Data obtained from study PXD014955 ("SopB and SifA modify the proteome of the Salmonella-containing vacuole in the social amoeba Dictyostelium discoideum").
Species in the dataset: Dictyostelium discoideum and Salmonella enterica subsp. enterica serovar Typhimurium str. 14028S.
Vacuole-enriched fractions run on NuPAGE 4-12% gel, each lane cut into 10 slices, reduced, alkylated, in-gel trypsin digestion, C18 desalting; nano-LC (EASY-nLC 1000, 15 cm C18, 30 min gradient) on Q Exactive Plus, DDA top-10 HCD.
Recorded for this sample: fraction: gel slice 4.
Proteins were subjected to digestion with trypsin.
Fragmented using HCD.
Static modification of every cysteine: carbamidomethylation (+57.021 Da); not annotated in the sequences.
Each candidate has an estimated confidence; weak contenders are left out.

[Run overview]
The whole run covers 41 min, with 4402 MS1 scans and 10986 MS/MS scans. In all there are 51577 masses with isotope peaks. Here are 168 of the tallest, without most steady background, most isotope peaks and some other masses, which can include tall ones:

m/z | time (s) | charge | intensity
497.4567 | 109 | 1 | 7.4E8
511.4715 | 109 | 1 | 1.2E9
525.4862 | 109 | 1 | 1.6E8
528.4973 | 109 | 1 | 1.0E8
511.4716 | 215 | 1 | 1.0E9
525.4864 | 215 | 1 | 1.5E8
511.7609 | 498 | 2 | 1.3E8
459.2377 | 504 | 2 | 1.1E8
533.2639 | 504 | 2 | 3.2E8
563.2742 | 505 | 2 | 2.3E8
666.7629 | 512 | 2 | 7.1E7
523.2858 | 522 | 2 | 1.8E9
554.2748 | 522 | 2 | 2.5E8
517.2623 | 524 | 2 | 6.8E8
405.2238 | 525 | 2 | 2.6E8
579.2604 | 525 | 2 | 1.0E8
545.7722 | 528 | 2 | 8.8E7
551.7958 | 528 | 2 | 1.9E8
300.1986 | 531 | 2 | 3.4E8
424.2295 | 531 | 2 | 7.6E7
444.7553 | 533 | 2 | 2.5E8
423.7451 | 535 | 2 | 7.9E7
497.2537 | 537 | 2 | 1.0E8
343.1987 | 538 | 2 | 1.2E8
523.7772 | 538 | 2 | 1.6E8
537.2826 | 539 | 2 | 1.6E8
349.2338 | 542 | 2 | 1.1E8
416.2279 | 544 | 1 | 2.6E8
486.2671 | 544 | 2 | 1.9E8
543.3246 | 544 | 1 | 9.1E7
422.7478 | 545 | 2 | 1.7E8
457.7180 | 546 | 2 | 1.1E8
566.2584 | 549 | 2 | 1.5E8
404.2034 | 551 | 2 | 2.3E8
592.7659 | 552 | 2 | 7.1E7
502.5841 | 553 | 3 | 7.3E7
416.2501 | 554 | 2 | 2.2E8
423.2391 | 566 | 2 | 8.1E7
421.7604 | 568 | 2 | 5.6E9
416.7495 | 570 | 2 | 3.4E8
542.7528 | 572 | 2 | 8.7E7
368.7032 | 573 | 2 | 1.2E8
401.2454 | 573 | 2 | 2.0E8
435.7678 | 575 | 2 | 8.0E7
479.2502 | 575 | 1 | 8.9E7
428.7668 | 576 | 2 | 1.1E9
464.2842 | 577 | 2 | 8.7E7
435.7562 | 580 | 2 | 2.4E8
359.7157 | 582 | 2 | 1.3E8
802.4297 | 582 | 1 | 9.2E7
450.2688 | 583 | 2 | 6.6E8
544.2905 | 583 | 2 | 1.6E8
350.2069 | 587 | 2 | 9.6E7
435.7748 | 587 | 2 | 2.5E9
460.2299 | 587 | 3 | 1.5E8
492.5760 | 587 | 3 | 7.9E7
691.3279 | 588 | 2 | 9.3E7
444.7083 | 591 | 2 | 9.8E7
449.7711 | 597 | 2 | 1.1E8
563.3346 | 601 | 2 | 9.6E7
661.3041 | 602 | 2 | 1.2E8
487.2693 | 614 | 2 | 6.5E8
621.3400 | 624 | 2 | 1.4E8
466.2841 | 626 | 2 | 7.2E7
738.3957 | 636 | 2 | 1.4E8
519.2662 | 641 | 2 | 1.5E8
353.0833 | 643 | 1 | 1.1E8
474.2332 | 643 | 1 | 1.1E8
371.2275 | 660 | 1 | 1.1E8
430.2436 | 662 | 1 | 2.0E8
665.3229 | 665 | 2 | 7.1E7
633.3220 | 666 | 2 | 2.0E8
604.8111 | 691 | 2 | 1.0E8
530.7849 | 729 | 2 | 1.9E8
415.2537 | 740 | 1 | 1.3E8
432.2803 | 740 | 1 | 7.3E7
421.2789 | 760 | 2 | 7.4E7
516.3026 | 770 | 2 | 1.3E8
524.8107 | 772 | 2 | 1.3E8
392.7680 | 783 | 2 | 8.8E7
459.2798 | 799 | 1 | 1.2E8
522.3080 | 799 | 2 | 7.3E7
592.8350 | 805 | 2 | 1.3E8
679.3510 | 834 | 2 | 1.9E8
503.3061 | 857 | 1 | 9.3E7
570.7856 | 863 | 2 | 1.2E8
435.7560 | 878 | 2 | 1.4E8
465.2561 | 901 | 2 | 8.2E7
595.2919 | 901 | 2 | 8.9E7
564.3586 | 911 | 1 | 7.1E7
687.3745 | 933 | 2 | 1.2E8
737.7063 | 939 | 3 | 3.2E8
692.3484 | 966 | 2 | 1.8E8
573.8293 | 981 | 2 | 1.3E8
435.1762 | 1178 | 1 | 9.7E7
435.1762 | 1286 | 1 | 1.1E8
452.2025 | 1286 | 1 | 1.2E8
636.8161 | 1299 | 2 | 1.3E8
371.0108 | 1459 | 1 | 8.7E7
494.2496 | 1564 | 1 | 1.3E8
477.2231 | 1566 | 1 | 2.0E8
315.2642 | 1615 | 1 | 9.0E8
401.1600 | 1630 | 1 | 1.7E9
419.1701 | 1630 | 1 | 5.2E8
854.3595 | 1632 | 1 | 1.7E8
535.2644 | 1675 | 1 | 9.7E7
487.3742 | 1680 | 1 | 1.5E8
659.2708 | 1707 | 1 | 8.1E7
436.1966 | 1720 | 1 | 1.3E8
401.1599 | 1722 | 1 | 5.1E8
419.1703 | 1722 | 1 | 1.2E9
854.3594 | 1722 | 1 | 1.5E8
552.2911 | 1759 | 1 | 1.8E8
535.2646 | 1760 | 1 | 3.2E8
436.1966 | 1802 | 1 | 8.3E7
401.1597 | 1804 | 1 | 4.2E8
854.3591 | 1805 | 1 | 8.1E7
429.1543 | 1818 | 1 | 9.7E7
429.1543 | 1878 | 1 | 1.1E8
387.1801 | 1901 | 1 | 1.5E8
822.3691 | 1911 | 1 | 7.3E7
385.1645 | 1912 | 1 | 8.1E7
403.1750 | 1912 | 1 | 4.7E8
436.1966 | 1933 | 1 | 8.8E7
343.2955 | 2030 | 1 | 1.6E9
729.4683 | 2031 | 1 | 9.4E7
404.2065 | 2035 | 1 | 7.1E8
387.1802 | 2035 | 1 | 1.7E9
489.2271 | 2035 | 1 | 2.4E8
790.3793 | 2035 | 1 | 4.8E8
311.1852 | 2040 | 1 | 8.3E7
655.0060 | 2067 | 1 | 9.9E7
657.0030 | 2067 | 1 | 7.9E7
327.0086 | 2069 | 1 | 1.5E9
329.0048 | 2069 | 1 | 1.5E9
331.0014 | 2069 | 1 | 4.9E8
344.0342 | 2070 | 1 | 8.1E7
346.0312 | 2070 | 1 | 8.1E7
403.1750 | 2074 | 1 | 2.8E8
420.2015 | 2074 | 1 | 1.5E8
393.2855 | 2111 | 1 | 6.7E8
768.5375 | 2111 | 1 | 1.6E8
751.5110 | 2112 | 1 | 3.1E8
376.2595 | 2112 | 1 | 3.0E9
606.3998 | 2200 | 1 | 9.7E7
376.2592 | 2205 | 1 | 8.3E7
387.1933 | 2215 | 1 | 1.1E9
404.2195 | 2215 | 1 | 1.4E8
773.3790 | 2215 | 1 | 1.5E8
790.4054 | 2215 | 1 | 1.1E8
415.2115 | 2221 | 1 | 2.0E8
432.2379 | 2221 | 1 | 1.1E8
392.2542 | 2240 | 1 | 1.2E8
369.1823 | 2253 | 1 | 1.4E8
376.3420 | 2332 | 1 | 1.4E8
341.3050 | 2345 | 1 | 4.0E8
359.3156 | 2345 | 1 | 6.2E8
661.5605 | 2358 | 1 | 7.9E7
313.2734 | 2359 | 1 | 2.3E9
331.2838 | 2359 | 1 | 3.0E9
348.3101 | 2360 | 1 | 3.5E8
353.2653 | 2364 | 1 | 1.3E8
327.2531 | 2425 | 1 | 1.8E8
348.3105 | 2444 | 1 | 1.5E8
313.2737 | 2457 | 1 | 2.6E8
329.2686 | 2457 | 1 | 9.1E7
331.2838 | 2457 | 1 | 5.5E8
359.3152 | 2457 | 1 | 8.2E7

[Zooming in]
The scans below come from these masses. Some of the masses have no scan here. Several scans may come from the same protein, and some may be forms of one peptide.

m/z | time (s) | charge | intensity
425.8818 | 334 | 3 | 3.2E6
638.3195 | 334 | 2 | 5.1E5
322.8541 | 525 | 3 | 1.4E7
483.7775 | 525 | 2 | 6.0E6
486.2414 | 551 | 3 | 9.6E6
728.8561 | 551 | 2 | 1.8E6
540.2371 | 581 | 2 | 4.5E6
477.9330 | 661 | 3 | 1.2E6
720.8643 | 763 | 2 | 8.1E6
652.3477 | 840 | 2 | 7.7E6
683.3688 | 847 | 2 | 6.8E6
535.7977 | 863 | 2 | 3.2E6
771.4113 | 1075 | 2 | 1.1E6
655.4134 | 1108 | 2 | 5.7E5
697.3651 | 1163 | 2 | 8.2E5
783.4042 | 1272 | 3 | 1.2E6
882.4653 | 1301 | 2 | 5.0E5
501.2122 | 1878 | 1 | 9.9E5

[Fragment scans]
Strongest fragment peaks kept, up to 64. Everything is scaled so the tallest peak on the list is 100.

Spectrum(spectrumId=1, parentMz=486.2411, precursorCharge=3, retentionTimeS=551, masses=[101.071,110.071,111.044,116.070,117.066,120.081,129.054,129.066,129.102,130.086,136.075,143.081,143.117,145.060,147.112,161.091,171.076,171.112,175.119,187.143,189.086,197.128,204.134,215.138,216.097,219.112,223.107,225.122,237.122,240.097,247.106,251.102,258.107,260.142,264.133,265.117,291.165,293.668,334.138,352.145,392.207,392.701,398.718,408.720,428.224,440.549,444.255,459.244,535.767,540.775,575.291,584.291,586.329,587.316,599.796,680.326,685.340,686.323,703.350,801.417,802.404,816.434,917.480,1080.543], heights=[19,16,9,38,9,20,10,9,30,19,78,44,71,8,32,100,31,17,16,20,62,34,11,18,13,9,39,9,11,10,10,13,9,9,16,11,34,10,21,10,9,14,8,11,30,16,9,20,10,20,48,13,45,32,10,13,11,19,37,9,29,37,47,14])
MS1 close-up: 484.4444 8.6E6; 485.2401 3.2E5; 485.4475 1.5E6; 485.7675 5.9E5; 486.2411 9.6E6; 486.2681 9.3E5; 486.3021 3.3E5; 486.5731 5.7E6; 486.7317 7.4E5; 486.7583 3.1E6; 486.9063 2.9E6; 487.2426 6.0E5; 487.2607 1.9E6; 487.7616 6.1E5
Suggested sequence: TSTSYTLQFHGSK
P(correct): 0.99
From: propionyl-CoA carboxylase (pccA, Q553S7)
Annotation: 101.071 [imm. Q], 110.071 [imm. H], 117.066 [internal-GS-CO], 120.081 [imm. F], 129.102 [y1-H2O], 130.086 [y1-NH3], 136.075 [imm. Y], 145.060 [internal-GS], 147.112 [y1], 161.091 [a2], 171.076 [b2-H2O], 187.143 [internal-TL-CO], 189.086 [b2], 197.128 [internal-TL-H2O], 215.138 [internal-TL], 223.107 [internal-SY-CO], 237.122 [internal-YT-CO], 247.106 [internal-YT-H2O], 251.102 [internal-SY], 265.117 [internal-YT], 291.165 [y3], 408.720 [y7²⁺], 428.224 [y4], 459.244 [y8²⁺], 540.775 [y9²⁺], 575.291 [y5], 584.291 [y10²⁺], 685.340 [y6-H2O], 686.323 [y6-NH3], 703.350 [y6], 816.434 [y7], 917.480 [y8], 1080.543 [y9]

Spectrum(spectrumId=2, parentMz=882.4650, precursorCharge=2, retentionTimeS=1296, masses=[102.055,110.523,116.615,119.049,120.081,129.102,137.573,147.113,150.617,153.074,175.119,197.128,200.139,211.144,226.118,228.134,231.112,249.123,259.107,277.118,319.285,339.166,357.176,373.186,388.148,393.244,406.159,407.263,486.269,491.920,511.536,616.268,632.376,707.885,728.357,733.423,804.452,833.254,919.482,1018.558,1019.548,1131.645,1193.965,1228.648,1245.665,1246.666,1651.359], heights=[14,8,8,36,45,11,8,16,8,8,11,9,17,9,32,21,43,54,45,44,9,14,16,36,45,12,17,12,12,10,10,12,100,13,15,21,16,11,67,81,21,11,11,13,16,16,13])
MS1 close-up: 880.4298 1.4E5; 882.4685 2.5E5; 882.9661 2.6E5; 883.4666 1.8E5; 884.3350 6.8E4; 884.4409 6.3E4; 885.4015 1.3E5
Suggested sequence: EFELNLVDATPQFIK
P(correct): 0.99
From: propionyl-CoA carboxylase (pccA, Q553S7)
Annotation: 102.055 [a1], 120.081 [imm. F], 129.102 [y1-H2O], 147.113 [y1], 200.139 [internal-LN-CO], 226.118 [internal-PQ], 228.134 [internal-LN], 249.123 [a2], 259.107 [b2-H2O], 277.118 [b2], 339.166 [internal-ELN-H2O], 357.176 [internal-ELN], 373.186 [internal-PQF], 388.148 [b3-H2O], 406.159 [b3], 407.263 [y3], 486.269 [internal-PQFI], 616.268 [b5-NH3], 632.376 [y5], 728.357 [b6-H2O], 733.423 [y6], 804.452 [y7], 919.482 [y8], 1018.558 [y9], 1131.645 [y10], 1228.648 [y11-NH3], 1245.665 [y11], 1246.666 [y11 13C]

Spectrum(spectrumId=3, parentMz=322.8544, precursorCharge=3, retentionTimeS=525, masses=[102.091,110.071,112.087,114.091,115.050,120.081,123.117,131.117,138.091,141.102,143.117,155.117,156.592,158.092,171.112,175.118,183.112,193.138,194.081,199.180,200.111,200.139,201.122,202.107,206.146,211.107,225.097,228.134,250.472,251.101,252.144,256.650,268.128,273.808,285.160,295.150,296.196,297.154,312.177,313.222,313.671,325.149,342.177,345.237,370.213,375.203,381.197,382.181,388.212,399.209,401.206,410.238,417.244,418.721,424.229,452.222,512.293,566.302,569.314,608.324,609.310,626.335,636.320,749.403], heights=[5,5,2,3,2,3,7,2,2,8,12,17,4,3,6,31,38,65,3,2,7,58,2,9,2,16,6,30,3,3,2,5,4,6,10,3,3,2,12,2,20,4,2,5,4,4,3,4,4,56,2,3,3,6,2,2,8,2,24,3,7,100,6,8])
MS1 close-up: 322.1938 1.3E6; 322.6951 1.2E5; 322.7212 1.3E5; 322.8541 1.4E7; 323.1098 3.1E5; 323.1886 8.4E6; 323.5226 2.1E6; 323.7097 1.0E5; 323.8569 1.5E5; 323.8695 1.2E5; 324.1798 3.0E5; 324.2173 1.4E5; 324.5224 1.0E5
Suggested sequence: LNIGGISHR
P(correct): 0.99
From: propionyl-CoA carboxylase (pccA, Q553S7)
Annotation: 110.071 [imm. H], 112.087 [imm. R-NH3], 115.050 [internal-GG], 143.117 [internal-IG-CO], 156.592 [y2²⁺], 158.092 [y1-NH3], 171.112 [internal-IG], 175.118 [y1], 183.112 [internal-IS-H2O], 200.111 [y3²⁺], 200.139 [a2], 201.122 [internal-IS], 211.107 [b2-NH3], 225.097 [internal-SH], 228.134 [b2], 256.650 [y4²⁺], 285.160 [y5²⁺], 295.150 [y2-NH3], 312.177 [y2], 313.222 [a3], 313.671 [y6²⁺], 342.177 [internal-NIGG], 370.213 [y7²⁺], 381.197 [y3-H2O], 382.181 [y3-NH3], 399.209 [y3], 418.721 [y8-NH3²⁺], 512.293 [y4], 569.314 [y5], 608.324 [y6-H2O], 609.310 [y6-NH3], 626.335 [y6]

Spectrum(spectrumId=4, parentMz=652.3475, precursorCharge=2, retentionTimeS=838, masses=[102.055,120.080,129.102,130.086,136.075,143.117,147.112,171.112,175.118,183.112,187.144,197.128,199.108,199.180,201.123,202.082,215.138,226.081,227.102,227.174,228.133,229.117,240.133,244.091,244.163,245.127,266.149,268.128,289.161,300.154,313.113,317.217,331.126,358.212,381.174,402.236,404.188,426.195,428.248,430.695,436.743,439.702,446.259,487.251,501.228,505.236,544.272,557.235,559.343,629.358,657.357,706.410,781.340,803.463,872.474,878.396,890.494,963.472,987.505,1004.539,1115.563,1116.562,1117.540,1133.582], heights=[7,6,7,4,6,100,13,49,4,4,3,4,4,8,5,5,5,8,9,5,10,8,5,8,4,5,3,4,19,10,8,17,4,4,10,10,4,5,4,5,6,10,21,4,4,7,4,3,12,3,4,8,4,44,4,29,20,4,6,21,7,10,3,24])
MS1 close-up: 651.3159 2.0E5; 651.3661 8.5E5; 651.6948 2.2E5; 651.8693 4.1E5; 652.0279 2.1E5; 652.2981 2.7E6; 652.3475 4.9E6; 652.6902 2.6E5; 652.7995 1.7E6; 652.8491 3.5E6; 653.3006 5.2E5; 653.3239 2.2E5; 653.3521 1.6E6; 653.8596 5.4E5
Suggested sequence: AVENSPFIEGLK
P(correct): 0.99
From: Heat shock cognate 90 kDa protein (hspD, P54651)
Annotation: 102.055 [imm. E], 120.080 [imm. F], 129.102 [y1-H2O], 130.086 [y1-NH3], 143.117 [a2], 147.112 [y1], 171.112 [b2], 201.123 [internal-VE-CO], 202.082 [internal-NS], 226.081 [internal-EN-H2O], 229.117 [internal-VE], 244.091 [internal-EN], 245.127 [internal-PF], 300.154 [b3], 313.113 [internal-ENS-H2O], 317.217 [y3], 331.126 [internal-ENS], 358.212 [internal-PFI], 402.236 [y7²⁺], 428.248 [y4-H2O], 436.743 [y8-H2O²⁺], 446.259 [y4], 487.251 [internal-PFIE], 501.228 [b5], 544.272 [internal-PFIEG], 559.343 [y5], 657.357 [internal-PFIEGL], 706.410 [y6], 803.463 [y7], 890.494 [y8], 987.505 [y9-NH3], 1004.539 [y9], 1115.563 [y10-H2O], 1116.562 [y10-NH3], 1133.582 [y10]

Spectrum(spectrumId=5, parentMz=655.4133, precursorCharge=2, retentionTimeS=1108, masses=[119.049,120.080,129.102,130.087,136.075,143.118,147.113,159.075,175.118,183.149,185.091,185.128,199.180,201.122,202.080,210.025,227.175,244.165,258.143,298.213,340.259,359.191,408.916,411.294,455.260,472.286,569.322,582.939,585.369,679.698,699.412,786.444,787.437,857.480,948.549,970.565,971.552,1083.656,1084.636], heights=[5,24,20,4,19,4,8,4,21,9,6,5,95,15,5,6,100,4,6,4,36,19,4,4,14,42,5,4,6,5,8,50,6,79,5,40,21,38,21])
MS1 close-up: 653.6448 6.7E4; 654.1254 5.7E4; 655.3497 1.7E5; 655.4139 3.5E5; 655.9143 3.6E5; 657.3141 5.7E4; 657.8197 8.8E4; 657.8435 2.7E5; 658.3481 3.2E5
Suggested sequence: LILLASNLPSIR
P(correct): 0.99
From: Large ribosomal subunit protein eL30 (rpl30, Q55BS9)
Annotation: 159.075 [internal-AS], 175.118 [y1], 185.091 [internal-PS], 185.128 [internal-LA], 199.180 [a2], 201.122 [internal-SI], 202.080 [internal-SN], 227.175 [b2], 298.213 [internal-LLA], 340.259 [b3], 411.294 [internal-ILLA], 455.260 [y4-NH3], 472.286 [y4], 585.369 [y5], 699.412 [y6], 786.444 [y7], 857.480 [y8], 970.565 [y9], 1083.656 [y10]

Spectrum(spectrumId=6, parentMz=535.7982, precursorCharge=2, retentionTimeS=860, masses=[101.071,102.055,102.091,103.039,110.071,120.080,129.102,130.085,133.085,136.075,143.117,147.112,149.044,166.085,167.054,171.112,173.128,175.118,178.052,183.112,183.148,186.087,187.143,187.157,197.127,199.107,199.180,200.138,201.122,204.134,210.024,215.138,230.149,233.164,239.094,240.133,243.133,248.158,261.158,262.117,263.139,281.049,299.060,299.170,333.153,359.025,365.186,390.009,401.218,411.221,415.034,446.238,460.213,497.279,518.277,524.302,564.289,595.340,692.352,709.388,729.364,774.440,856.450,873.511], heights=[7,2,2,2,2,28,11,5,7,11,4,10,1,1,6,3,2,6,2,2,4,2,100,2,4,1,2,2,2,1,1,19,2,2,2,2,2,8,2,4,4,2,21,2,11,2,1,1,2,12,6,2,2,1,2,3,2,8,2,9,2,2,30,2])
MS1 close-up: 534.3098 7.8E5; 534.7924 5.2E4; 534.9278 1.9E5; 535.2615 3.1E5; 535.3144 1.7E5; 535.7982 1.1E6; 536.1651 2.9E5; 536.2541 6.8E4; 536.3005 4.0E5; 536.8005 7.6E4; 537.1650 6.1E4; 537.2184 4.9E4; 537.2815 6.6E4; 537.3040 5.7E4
Suggested sequence: TLFNALYTK
P(correct): 0.99
From: Large ribosomal subunit protein eL8 (rpl7a, Q54ZD1)
Annotation: 120.080 [imm. F], 129.102 [y1-H2O], 130.085 [y1-NH3], 136.075 [imm. Y], 147.112 [y1], 186.087 [internal-NA], 187.143 [a2], 197.127 [b2-H2O], 215.138 [b2], 230.149 [y2-H2O], 233.164 [internal-LF-CO], 248.158 [y2], 261.158 [internal-LF], 262.117 [internal-FN], 299.170 [internal-NAL], 333.153 [internal-FNA], 411.221 [y3], 446.238 [internal-LFNA], 524.302 [y4], 595.340 [y5], 692.352 [y6-NH3], 709.388 [y6], 856.450 [y7]

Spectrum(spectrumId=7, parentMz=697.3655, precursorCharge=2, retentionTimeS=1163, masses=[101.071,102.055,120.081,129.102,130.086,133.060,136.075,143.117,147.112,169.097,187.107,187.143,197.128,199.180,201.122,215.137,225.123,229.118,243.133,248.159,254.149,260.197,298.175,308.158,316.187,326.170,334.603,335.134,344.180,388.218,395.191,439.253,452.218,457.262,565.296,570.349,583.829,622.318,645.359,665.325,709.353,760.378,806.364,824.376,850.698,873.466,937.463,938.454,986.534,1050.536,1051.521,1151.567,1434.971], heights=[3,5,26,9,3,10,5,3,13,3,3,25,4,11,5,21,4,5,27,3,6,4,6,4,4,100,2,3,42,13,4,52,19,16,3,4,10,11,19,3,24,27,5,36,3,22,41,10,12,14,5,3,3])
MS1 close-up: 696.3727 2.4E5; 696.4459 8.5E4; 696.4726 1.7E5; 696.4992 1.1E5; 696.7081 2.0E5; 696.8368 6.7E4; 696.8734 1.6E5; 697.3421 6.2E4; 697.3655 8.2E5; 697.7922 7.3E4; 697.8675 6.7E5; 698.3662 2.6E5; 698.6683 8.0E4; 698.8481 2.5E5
Suggested sequence: [+27.9949]-TLTLIDSGIGM[+15.9949]TK
P(correct): 0.90
From: Heat shock cognate 90 kDa protein (hspD, P54651)
Annotation: 102.055 [a1], 129.102 [y1-H2O], 130.086 [y1-NH3], 147.112 [y1], 201.122 [internal-ID-CO], 215.137 [a2], 225.123 [b2-H2O], 229.118 [internal-ID], 243.133 [b2], 248.159 [y2], 316.187 [a3], 326.170 [b3-H2O], 344.180 [b3], 388.218 [y4-CH4SO], 395.191 [y3], 439.253 [b4-H2O], 452.218 [y4], 457.262 [b4], 565.296 [y5], 570.349 [b5], 622.318 [y6], 709.353 [y7], 760.378 [y8-CH4SO], 806.364 [y8-H2O], 824.376 [y8], 873.466 [y9-CH4SO], 937.463 [y9], 1050.536 [y10]

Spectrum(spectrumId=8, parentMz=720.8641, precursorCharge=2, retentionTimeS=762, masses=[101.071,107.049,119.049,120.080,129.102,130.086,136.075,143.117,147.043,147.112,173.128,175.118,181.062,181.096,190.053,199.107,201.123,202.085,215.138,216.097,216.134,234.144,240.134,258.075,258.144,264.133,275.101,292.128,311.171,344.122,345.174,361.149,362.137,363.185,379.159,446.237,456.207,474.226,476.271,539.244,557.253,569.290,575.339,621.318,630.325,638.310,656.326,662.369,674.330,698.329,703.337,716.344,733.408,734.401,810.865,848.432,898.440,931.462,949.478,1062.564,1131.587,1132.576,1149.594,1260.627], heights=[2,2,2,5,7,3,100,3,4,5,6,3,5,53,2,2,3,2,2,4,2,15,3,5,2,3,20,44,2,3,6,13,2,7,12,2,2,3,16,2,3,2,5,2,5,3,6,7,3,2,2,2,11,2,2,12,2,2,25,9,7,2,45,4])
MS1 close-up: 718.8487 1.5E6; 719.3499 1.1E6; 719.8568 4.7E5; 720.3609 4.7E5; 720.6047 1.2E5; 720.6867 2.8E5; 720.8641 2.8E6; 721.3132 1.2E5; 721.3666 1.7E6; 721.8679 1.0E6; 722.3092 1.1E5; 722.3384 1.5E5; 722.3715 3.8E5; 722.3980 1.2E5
Suggested sequence: YQSLTDASVLESK
P(correct): 0.99
From: Heat shock cognate 90 kDa protein (hspD, P54651)
Annotation: 101.071 [imm. Q], 129.102 [y1-H2O], 130.086 [y1-NH3], 136.075 [imm. Y], 147.112 [y1], 173.128 [internal-SL-CO], 201.123 [internal-SL], 215.138 [internal-LT], 216.097 [internal-QS], 216.134 [y2-H2O], 234.144 [y2], 240.134 [internal-ASV-H2O], 258.144 [internal-ASV], 264.133 [a2], 275.101 [b2-NH3], 292.128 [b2], 345.174 [y3-H2O], 361.149 [b3-H2O], 363.185 [y3], 379.159 [b3], 476.271 [y4], 575.339 [y5], 630.325 [y12-H2O²⁺], 662.369 [y6], 733.408 [y7], 848.432 [y8], 931.462 [y9-H2O], 949.478 [y9], 1062.564 [y10], 1131.587 [y11-H2O], 1132.576 [y11-NH3], 1149.594 [y11], 1260.627 [y12-NH3]

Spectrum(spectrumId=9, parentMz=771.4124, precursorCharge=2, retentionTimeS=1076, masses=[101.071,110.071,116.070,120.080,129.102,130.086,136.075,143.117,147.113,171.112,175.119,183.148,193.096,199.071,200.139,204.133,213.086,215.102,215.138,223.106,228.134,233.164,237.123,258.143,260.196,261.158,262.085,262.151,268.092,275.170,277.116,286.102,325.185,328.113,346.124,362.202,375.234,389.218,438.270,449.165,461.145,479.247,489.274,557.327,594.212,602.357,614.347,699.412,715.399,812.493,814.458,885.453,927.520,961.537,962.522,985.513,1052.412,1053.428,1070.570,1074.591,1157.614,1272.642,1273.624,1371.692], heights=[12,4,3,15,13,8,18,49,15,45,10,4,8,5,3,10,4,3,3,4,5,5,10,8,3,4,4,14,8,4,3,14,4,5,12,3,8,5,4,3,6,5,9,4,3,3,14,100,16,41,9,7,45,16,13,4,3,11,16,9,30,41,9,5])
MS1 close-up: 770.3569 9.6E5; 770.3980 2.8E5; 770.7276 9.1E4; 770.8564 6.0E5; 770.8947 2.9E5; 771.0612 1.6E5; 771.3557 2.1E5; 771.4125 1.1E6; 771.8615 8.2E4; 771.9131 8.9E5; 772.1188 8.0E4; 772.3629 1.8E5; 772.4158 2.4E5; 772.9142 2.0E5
Suggested sequence: GIVDSE[+14.0157]DLPLNISR
P(correct): 0.90
From: Heat shock cognate 90 kDa protein (hspD, P54651)
Annotation: 143.117 [a2], 171.112 [b2], 175.119 [y1], 200.139 [internal-LN-CO], 215.102 [internal-VD], 228.134 [internal-LN], 262.151 [y2], 325.185 [internal-PLN], 328.113 [internal-DSE[+14.0157]-H2O], 346.124 [internal-DSE[+14.0157]], 375.234 [y3], 438.270 [internal-LPLN], 489.274 [y4], 602.357 [y5], 699.412 [y6], 812.493 [y7], 927.520 [y8], 1070.570 [y9], 1157.614 [y10], 1272.642 [y11], 1371.692 [y12]

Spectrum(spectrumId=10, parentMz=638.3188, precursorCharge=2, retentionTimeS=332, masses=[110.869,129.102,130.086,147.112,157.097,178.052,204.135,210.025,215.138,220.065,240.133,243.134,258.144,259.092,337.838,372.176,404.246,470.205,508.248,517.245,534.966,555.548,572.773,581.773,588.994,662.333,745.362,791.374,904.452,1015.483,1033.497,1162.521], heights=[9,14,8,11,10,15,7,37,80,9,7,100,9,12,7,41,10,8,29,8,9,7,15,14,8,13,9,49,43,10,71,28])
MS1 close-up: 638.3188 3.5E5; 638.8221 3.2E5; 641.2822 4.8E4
Suggested sequence: IEEIEEEKEK
P(correct): 0.99
From: Heat shock cognate 90 kDa protein (hspD, P54651)
Annotation: 129.102 [y1-H2O], 130.086 [y1-NH3], 147.112 [y1], 215.138 [a2], 243.134 [b2], 258.144 [y2-H2O], 259.092 [internal-EE], 372.176 [b3], 404.246 [y3], 508.248 [y8-H2O²⁺], 517.245 [y8²⁺], 572.773 [y9-H2O²⁺], 581.773 [y9²⁺], 662.333 [y5], 791.374 [y6], 904.452 [y7], 1015.483 [y8-H2O], 1033.497 [y8], 1162.521 [y9]

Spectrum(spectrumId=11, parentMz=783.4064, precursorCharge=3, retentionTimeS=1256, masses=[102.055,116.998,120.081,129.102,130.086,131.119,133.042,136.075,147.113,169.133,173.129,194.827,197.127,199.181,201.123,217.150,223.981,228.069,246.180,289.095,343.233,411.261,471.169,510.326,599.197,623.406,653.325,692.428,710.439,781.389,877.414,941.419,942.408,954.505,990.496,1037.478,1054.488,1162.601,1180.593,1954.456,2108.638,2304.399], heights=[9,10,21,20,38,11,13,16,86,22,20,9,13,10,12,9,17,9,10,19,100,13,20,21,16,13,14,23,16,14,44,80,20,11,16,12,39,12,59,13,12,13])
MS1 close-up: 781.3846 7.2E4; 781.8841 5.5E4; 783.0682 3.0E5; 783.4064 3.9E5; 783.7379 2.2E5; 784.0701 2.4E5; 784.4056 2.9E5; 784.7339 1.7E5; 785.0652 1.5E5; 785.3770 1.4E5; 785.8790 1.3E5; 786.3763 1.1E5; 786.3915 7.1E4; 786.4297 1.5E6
Suggested sequence: IPVTVLSPEEDLLCQYM[+15.9949]PVK selected as M+1
P(correct): 0.99
From: propionyl-CoA carboxylase (pccA, Q553S7)
Annotation: 102.055 [imm. E], 129.102 [y1-H2O], 130.086 [y1-NH3], 133.042 [imm. C(cam)], 136.075 [imm. Y], 147.113 [y1], 169.133 [internal-PV-CO], 173.129 [internal-VT-CO], 197.127 [internal-PV], 201.123 [internal-VT], 246.180 [y2], 289.095 [internal-CQ], 343.233 [y3], 411.261 [b4], 471.169 [internal-PEED], 510.326 [b5], 623.406 [b6], 653.325 [y5], 692.428 [b7-H2O], 710.439 [b7], 781.389 [y6], 877.414 [y7-CH4SO], 941.419 [y7], 990.496 [y8-CH4SO], 1037.478 [y8-NH3], 1054.488 [y8], 1162.601 [b11-H2O], 1180.593 [b11]

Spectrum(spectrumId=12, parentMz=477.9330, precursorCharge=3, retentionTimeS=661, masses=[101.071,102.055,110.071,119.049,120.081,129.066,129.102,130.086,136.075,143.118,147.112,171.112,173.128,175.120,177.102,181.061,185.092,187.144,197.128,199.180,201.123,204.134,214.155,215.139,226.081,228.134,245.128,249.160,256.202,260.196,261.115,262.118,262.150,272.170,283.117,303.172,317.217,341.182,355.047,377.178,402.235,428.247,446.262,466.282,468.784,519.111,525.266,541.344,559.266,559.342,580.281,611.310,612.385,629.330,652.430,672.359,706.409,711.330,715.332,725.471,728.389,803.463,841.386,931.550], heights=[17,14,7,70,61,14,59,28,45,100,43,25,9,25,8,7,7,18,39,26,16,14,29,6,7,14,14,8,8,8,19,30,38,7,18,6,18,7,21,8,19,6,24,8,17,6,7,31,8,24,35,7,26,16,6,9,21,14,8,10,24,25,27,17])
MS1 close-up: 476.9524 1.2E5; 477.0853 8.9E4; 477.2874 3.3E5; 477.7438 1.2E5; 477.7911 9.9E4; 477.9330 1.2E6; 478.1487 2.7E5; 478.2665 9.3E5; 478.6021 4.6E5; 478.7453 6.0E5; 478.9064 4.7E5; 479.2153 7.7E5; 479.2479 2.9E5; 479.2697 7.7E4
Relative to scan 4, the neutral mass is about 128.10 Da heavier. Recurring here: scan 4's y1, y3, y4, y5, y6, y7 and y7²⁺. Moved by the same mass: scan 4's b3 to 428.247 (b4 here), b5 to 629.330 (b6 here).
Suggested sequence: KAVENSPFIEGLK
P(correct): 0.99
From: Heat shock cognate 90 kDa protein (hspD, P54651)
Annotation: 102.055 [imm. E], 120.081 [imm. F], 129.102 [y1-H2O], 130.086 [y1-NH3], 147.112 [y1], 260.196 [y2], 317.217 [y3], 402.235 [y7²⁺], 428.247 [b4], 446.262 [y4], 525.266 [b5-NH3], 559.342 [y5], 611.310 [b6-H2O], 629.330 [b6], 706.409 [y6], 803.463 [y7]

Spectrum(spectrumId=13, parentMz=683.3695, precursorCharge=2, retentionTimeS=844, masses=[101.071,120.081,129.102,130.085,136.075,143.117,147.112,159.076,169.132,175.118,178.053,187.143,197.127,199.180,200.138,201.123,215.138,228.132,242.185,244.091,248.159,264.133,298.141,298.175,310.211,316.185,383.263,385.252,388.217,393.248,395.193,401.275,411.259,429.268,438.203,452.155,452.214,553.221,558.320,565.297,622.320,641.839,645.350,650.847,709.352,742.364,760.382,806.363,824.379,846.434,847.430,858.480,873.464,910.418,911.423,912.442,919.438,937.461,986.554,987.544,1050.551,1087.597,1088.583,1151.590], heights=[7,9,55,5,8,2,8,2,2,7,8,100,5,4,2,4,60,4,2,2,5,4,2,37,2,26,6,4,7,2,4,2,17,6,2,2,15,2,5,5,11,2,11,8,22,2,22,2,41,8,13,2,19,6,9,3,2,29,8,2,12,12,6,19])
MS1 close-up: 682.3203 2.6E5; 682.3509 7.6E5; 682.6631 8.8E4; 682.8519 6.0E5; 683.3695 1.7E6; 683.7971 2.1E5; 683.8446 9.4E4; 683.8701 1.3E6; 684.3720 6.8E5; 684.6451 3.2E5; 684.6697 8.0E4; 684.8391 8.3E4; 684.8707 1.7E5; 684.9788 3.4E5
Compared with scan 7, this peptide measures about 27.99 Da lighter. Shared peaks include that scan's y3, y4, y5, y6, y7, y8, y9 and y10. Moved by the same mass: scan 7's b2 to 215.138, b3 to 316.185, b4 to 429.268.
Suggested sequence: TLTLIDSGIGM[+15.9949]TK
P(correct): 0.99
From: Heat shock cognate 90 kDa protein (hspD, P54651)
Annotation: 129.102 [y1-H2O], 130.085 [y1-NH3], 147.112 [y1], 187.143 [a2], 197.127 [b2-H2O], 215.138 [b2], 228.132 [internal-GIG], 248.159 [y2], 298.175 [b3-H2O], 316.185 [b3], 388.217 [y4-CH4SO], 395.193 [y3], 401.275 [a4], 411.259 [b4-H2O], 429.268 [b4], 452.214 [y4], 558.320 [y6-CH4SO], 565.297 [y5], 622.320 [y6], 645.350 [y7-CH4SO], 709.352 [y7], 760.382 [y8-CH4SO], 806.363 [y8-H2O], 824.379 [y8], 873.464 [y9-CH4SO], 937.461 [y9], 986.554 [y10-CH4SO], 1050.551 [y10], 1087.597 [y11-CH4SO], 1151.590 [y11]

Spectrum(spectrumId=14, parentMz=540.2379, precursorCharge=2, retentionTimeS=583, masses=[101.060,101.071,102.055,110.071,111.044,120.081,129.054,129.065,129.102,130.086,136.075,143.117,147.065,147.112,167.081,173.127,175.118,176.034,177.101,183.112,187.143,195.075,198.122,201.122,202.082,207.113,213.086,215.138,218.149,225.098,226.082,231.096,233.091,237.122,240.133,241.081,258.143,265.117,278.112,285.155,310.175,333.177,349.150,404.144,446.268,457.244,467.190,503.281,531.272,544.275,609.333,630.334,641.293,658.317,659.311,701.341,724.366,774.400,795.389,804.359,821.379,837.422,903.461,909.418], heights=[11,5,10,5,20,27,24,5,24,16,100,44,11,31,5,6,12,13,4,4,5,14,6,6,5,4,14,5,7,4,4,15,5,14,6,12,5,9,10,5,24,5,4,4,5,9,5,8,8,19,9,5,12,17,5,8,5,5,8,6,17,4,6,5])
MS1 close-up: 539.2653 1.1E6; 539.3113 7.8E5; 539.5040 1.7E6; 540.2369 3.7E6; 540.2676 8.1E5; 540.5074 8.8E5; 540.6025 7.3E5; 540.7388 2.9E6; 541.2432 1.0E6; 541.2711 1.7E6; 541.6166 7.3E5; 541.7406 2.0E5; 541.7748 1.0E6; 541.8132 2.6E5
Suggested sequence: EEYNSFYK
P(correct): 0.98
From: Heat shock cognate 90 kDa protein (hspD, P54651)
Annotation: 102.055 [a1], 120.081 [imm. F], 129.102 [y1-H2O], 130.086 [y1-NH3], 136.075 [imm. Y], 147.112 [y1], 202.082 [internal-NS], 231.096 [a2], 241.081 [b2-H2O], 278.112 [internal-YN], 310.175 [y2], 349.150 [internal-NSF], 404.144 [b3-H2O], 457.244 [y3], 544.275 [y4], 641.293 [y5-NH3], 658.317 [y5], 804.359 [y6-NH3], 821.379 [y6]

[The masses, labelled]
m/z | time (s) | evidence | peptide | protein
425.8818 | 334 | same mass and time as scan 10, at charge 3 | IEEIEEEKEK | hspD
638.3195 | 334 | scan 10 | IEEIEEEKEK | hspD
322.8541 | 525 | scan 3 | LNIGGISHR | pccA
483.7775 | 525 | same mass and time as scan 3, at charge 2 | LNIGGISHR | pccA
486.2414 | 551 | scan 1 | TSTSYTLQFHGSK | pccA
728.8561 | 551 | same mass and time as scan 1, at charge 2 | TSTSYTLQFHGSK | pccA
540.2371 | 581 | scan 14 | EEYNSFYK | hspD
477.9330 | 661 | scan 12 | KAVENSPFIEGLK | hspD
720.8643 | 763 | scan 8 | YQSLTDASVLESK | hspD
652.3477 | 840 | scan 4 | AVENSPFIEGLK | hspD
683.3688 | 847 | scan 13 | TLTLIDSGIGM[+15.9949]TK | hspD
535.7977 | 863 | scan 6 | TLFNALYTK | rpl7a
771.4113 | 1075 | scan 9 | GIVDSE[+14.0157]DLPLNISR | hspD
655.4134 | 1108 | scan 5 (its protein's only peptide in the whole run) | LILLASNLPSIR | rpl30 (rests on one peptide)
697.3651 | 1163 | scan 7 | [+27.9949]-TLTLIDSGIGM[+15.9949]TK | hspD
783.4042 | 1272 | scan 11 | IPVTVLSPEEDLLCQYM[+15.9949]PVK selected as M+1 | pccA
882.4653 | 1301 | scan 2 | EFELNLVDATPQFIK | pccA
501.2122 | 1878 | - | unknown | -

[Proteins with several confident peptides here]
- Scans 1, 2, 3 and 11: 4 peptides of propionyl-CoA carboxylase (pccA, Q553S7). These scans cover residues 577-600 and 607-639 of its 714 residues.
- Scans 4, 7, 8, 9, 10, 12, 13 and 14: 7 peptides of Heat shock cognate 90 kDa protein (hspD, P54651). These scans cover residues 50-62, 77-89, 236-245, 275-282, 355-368 and 468-480 of its 700 residues.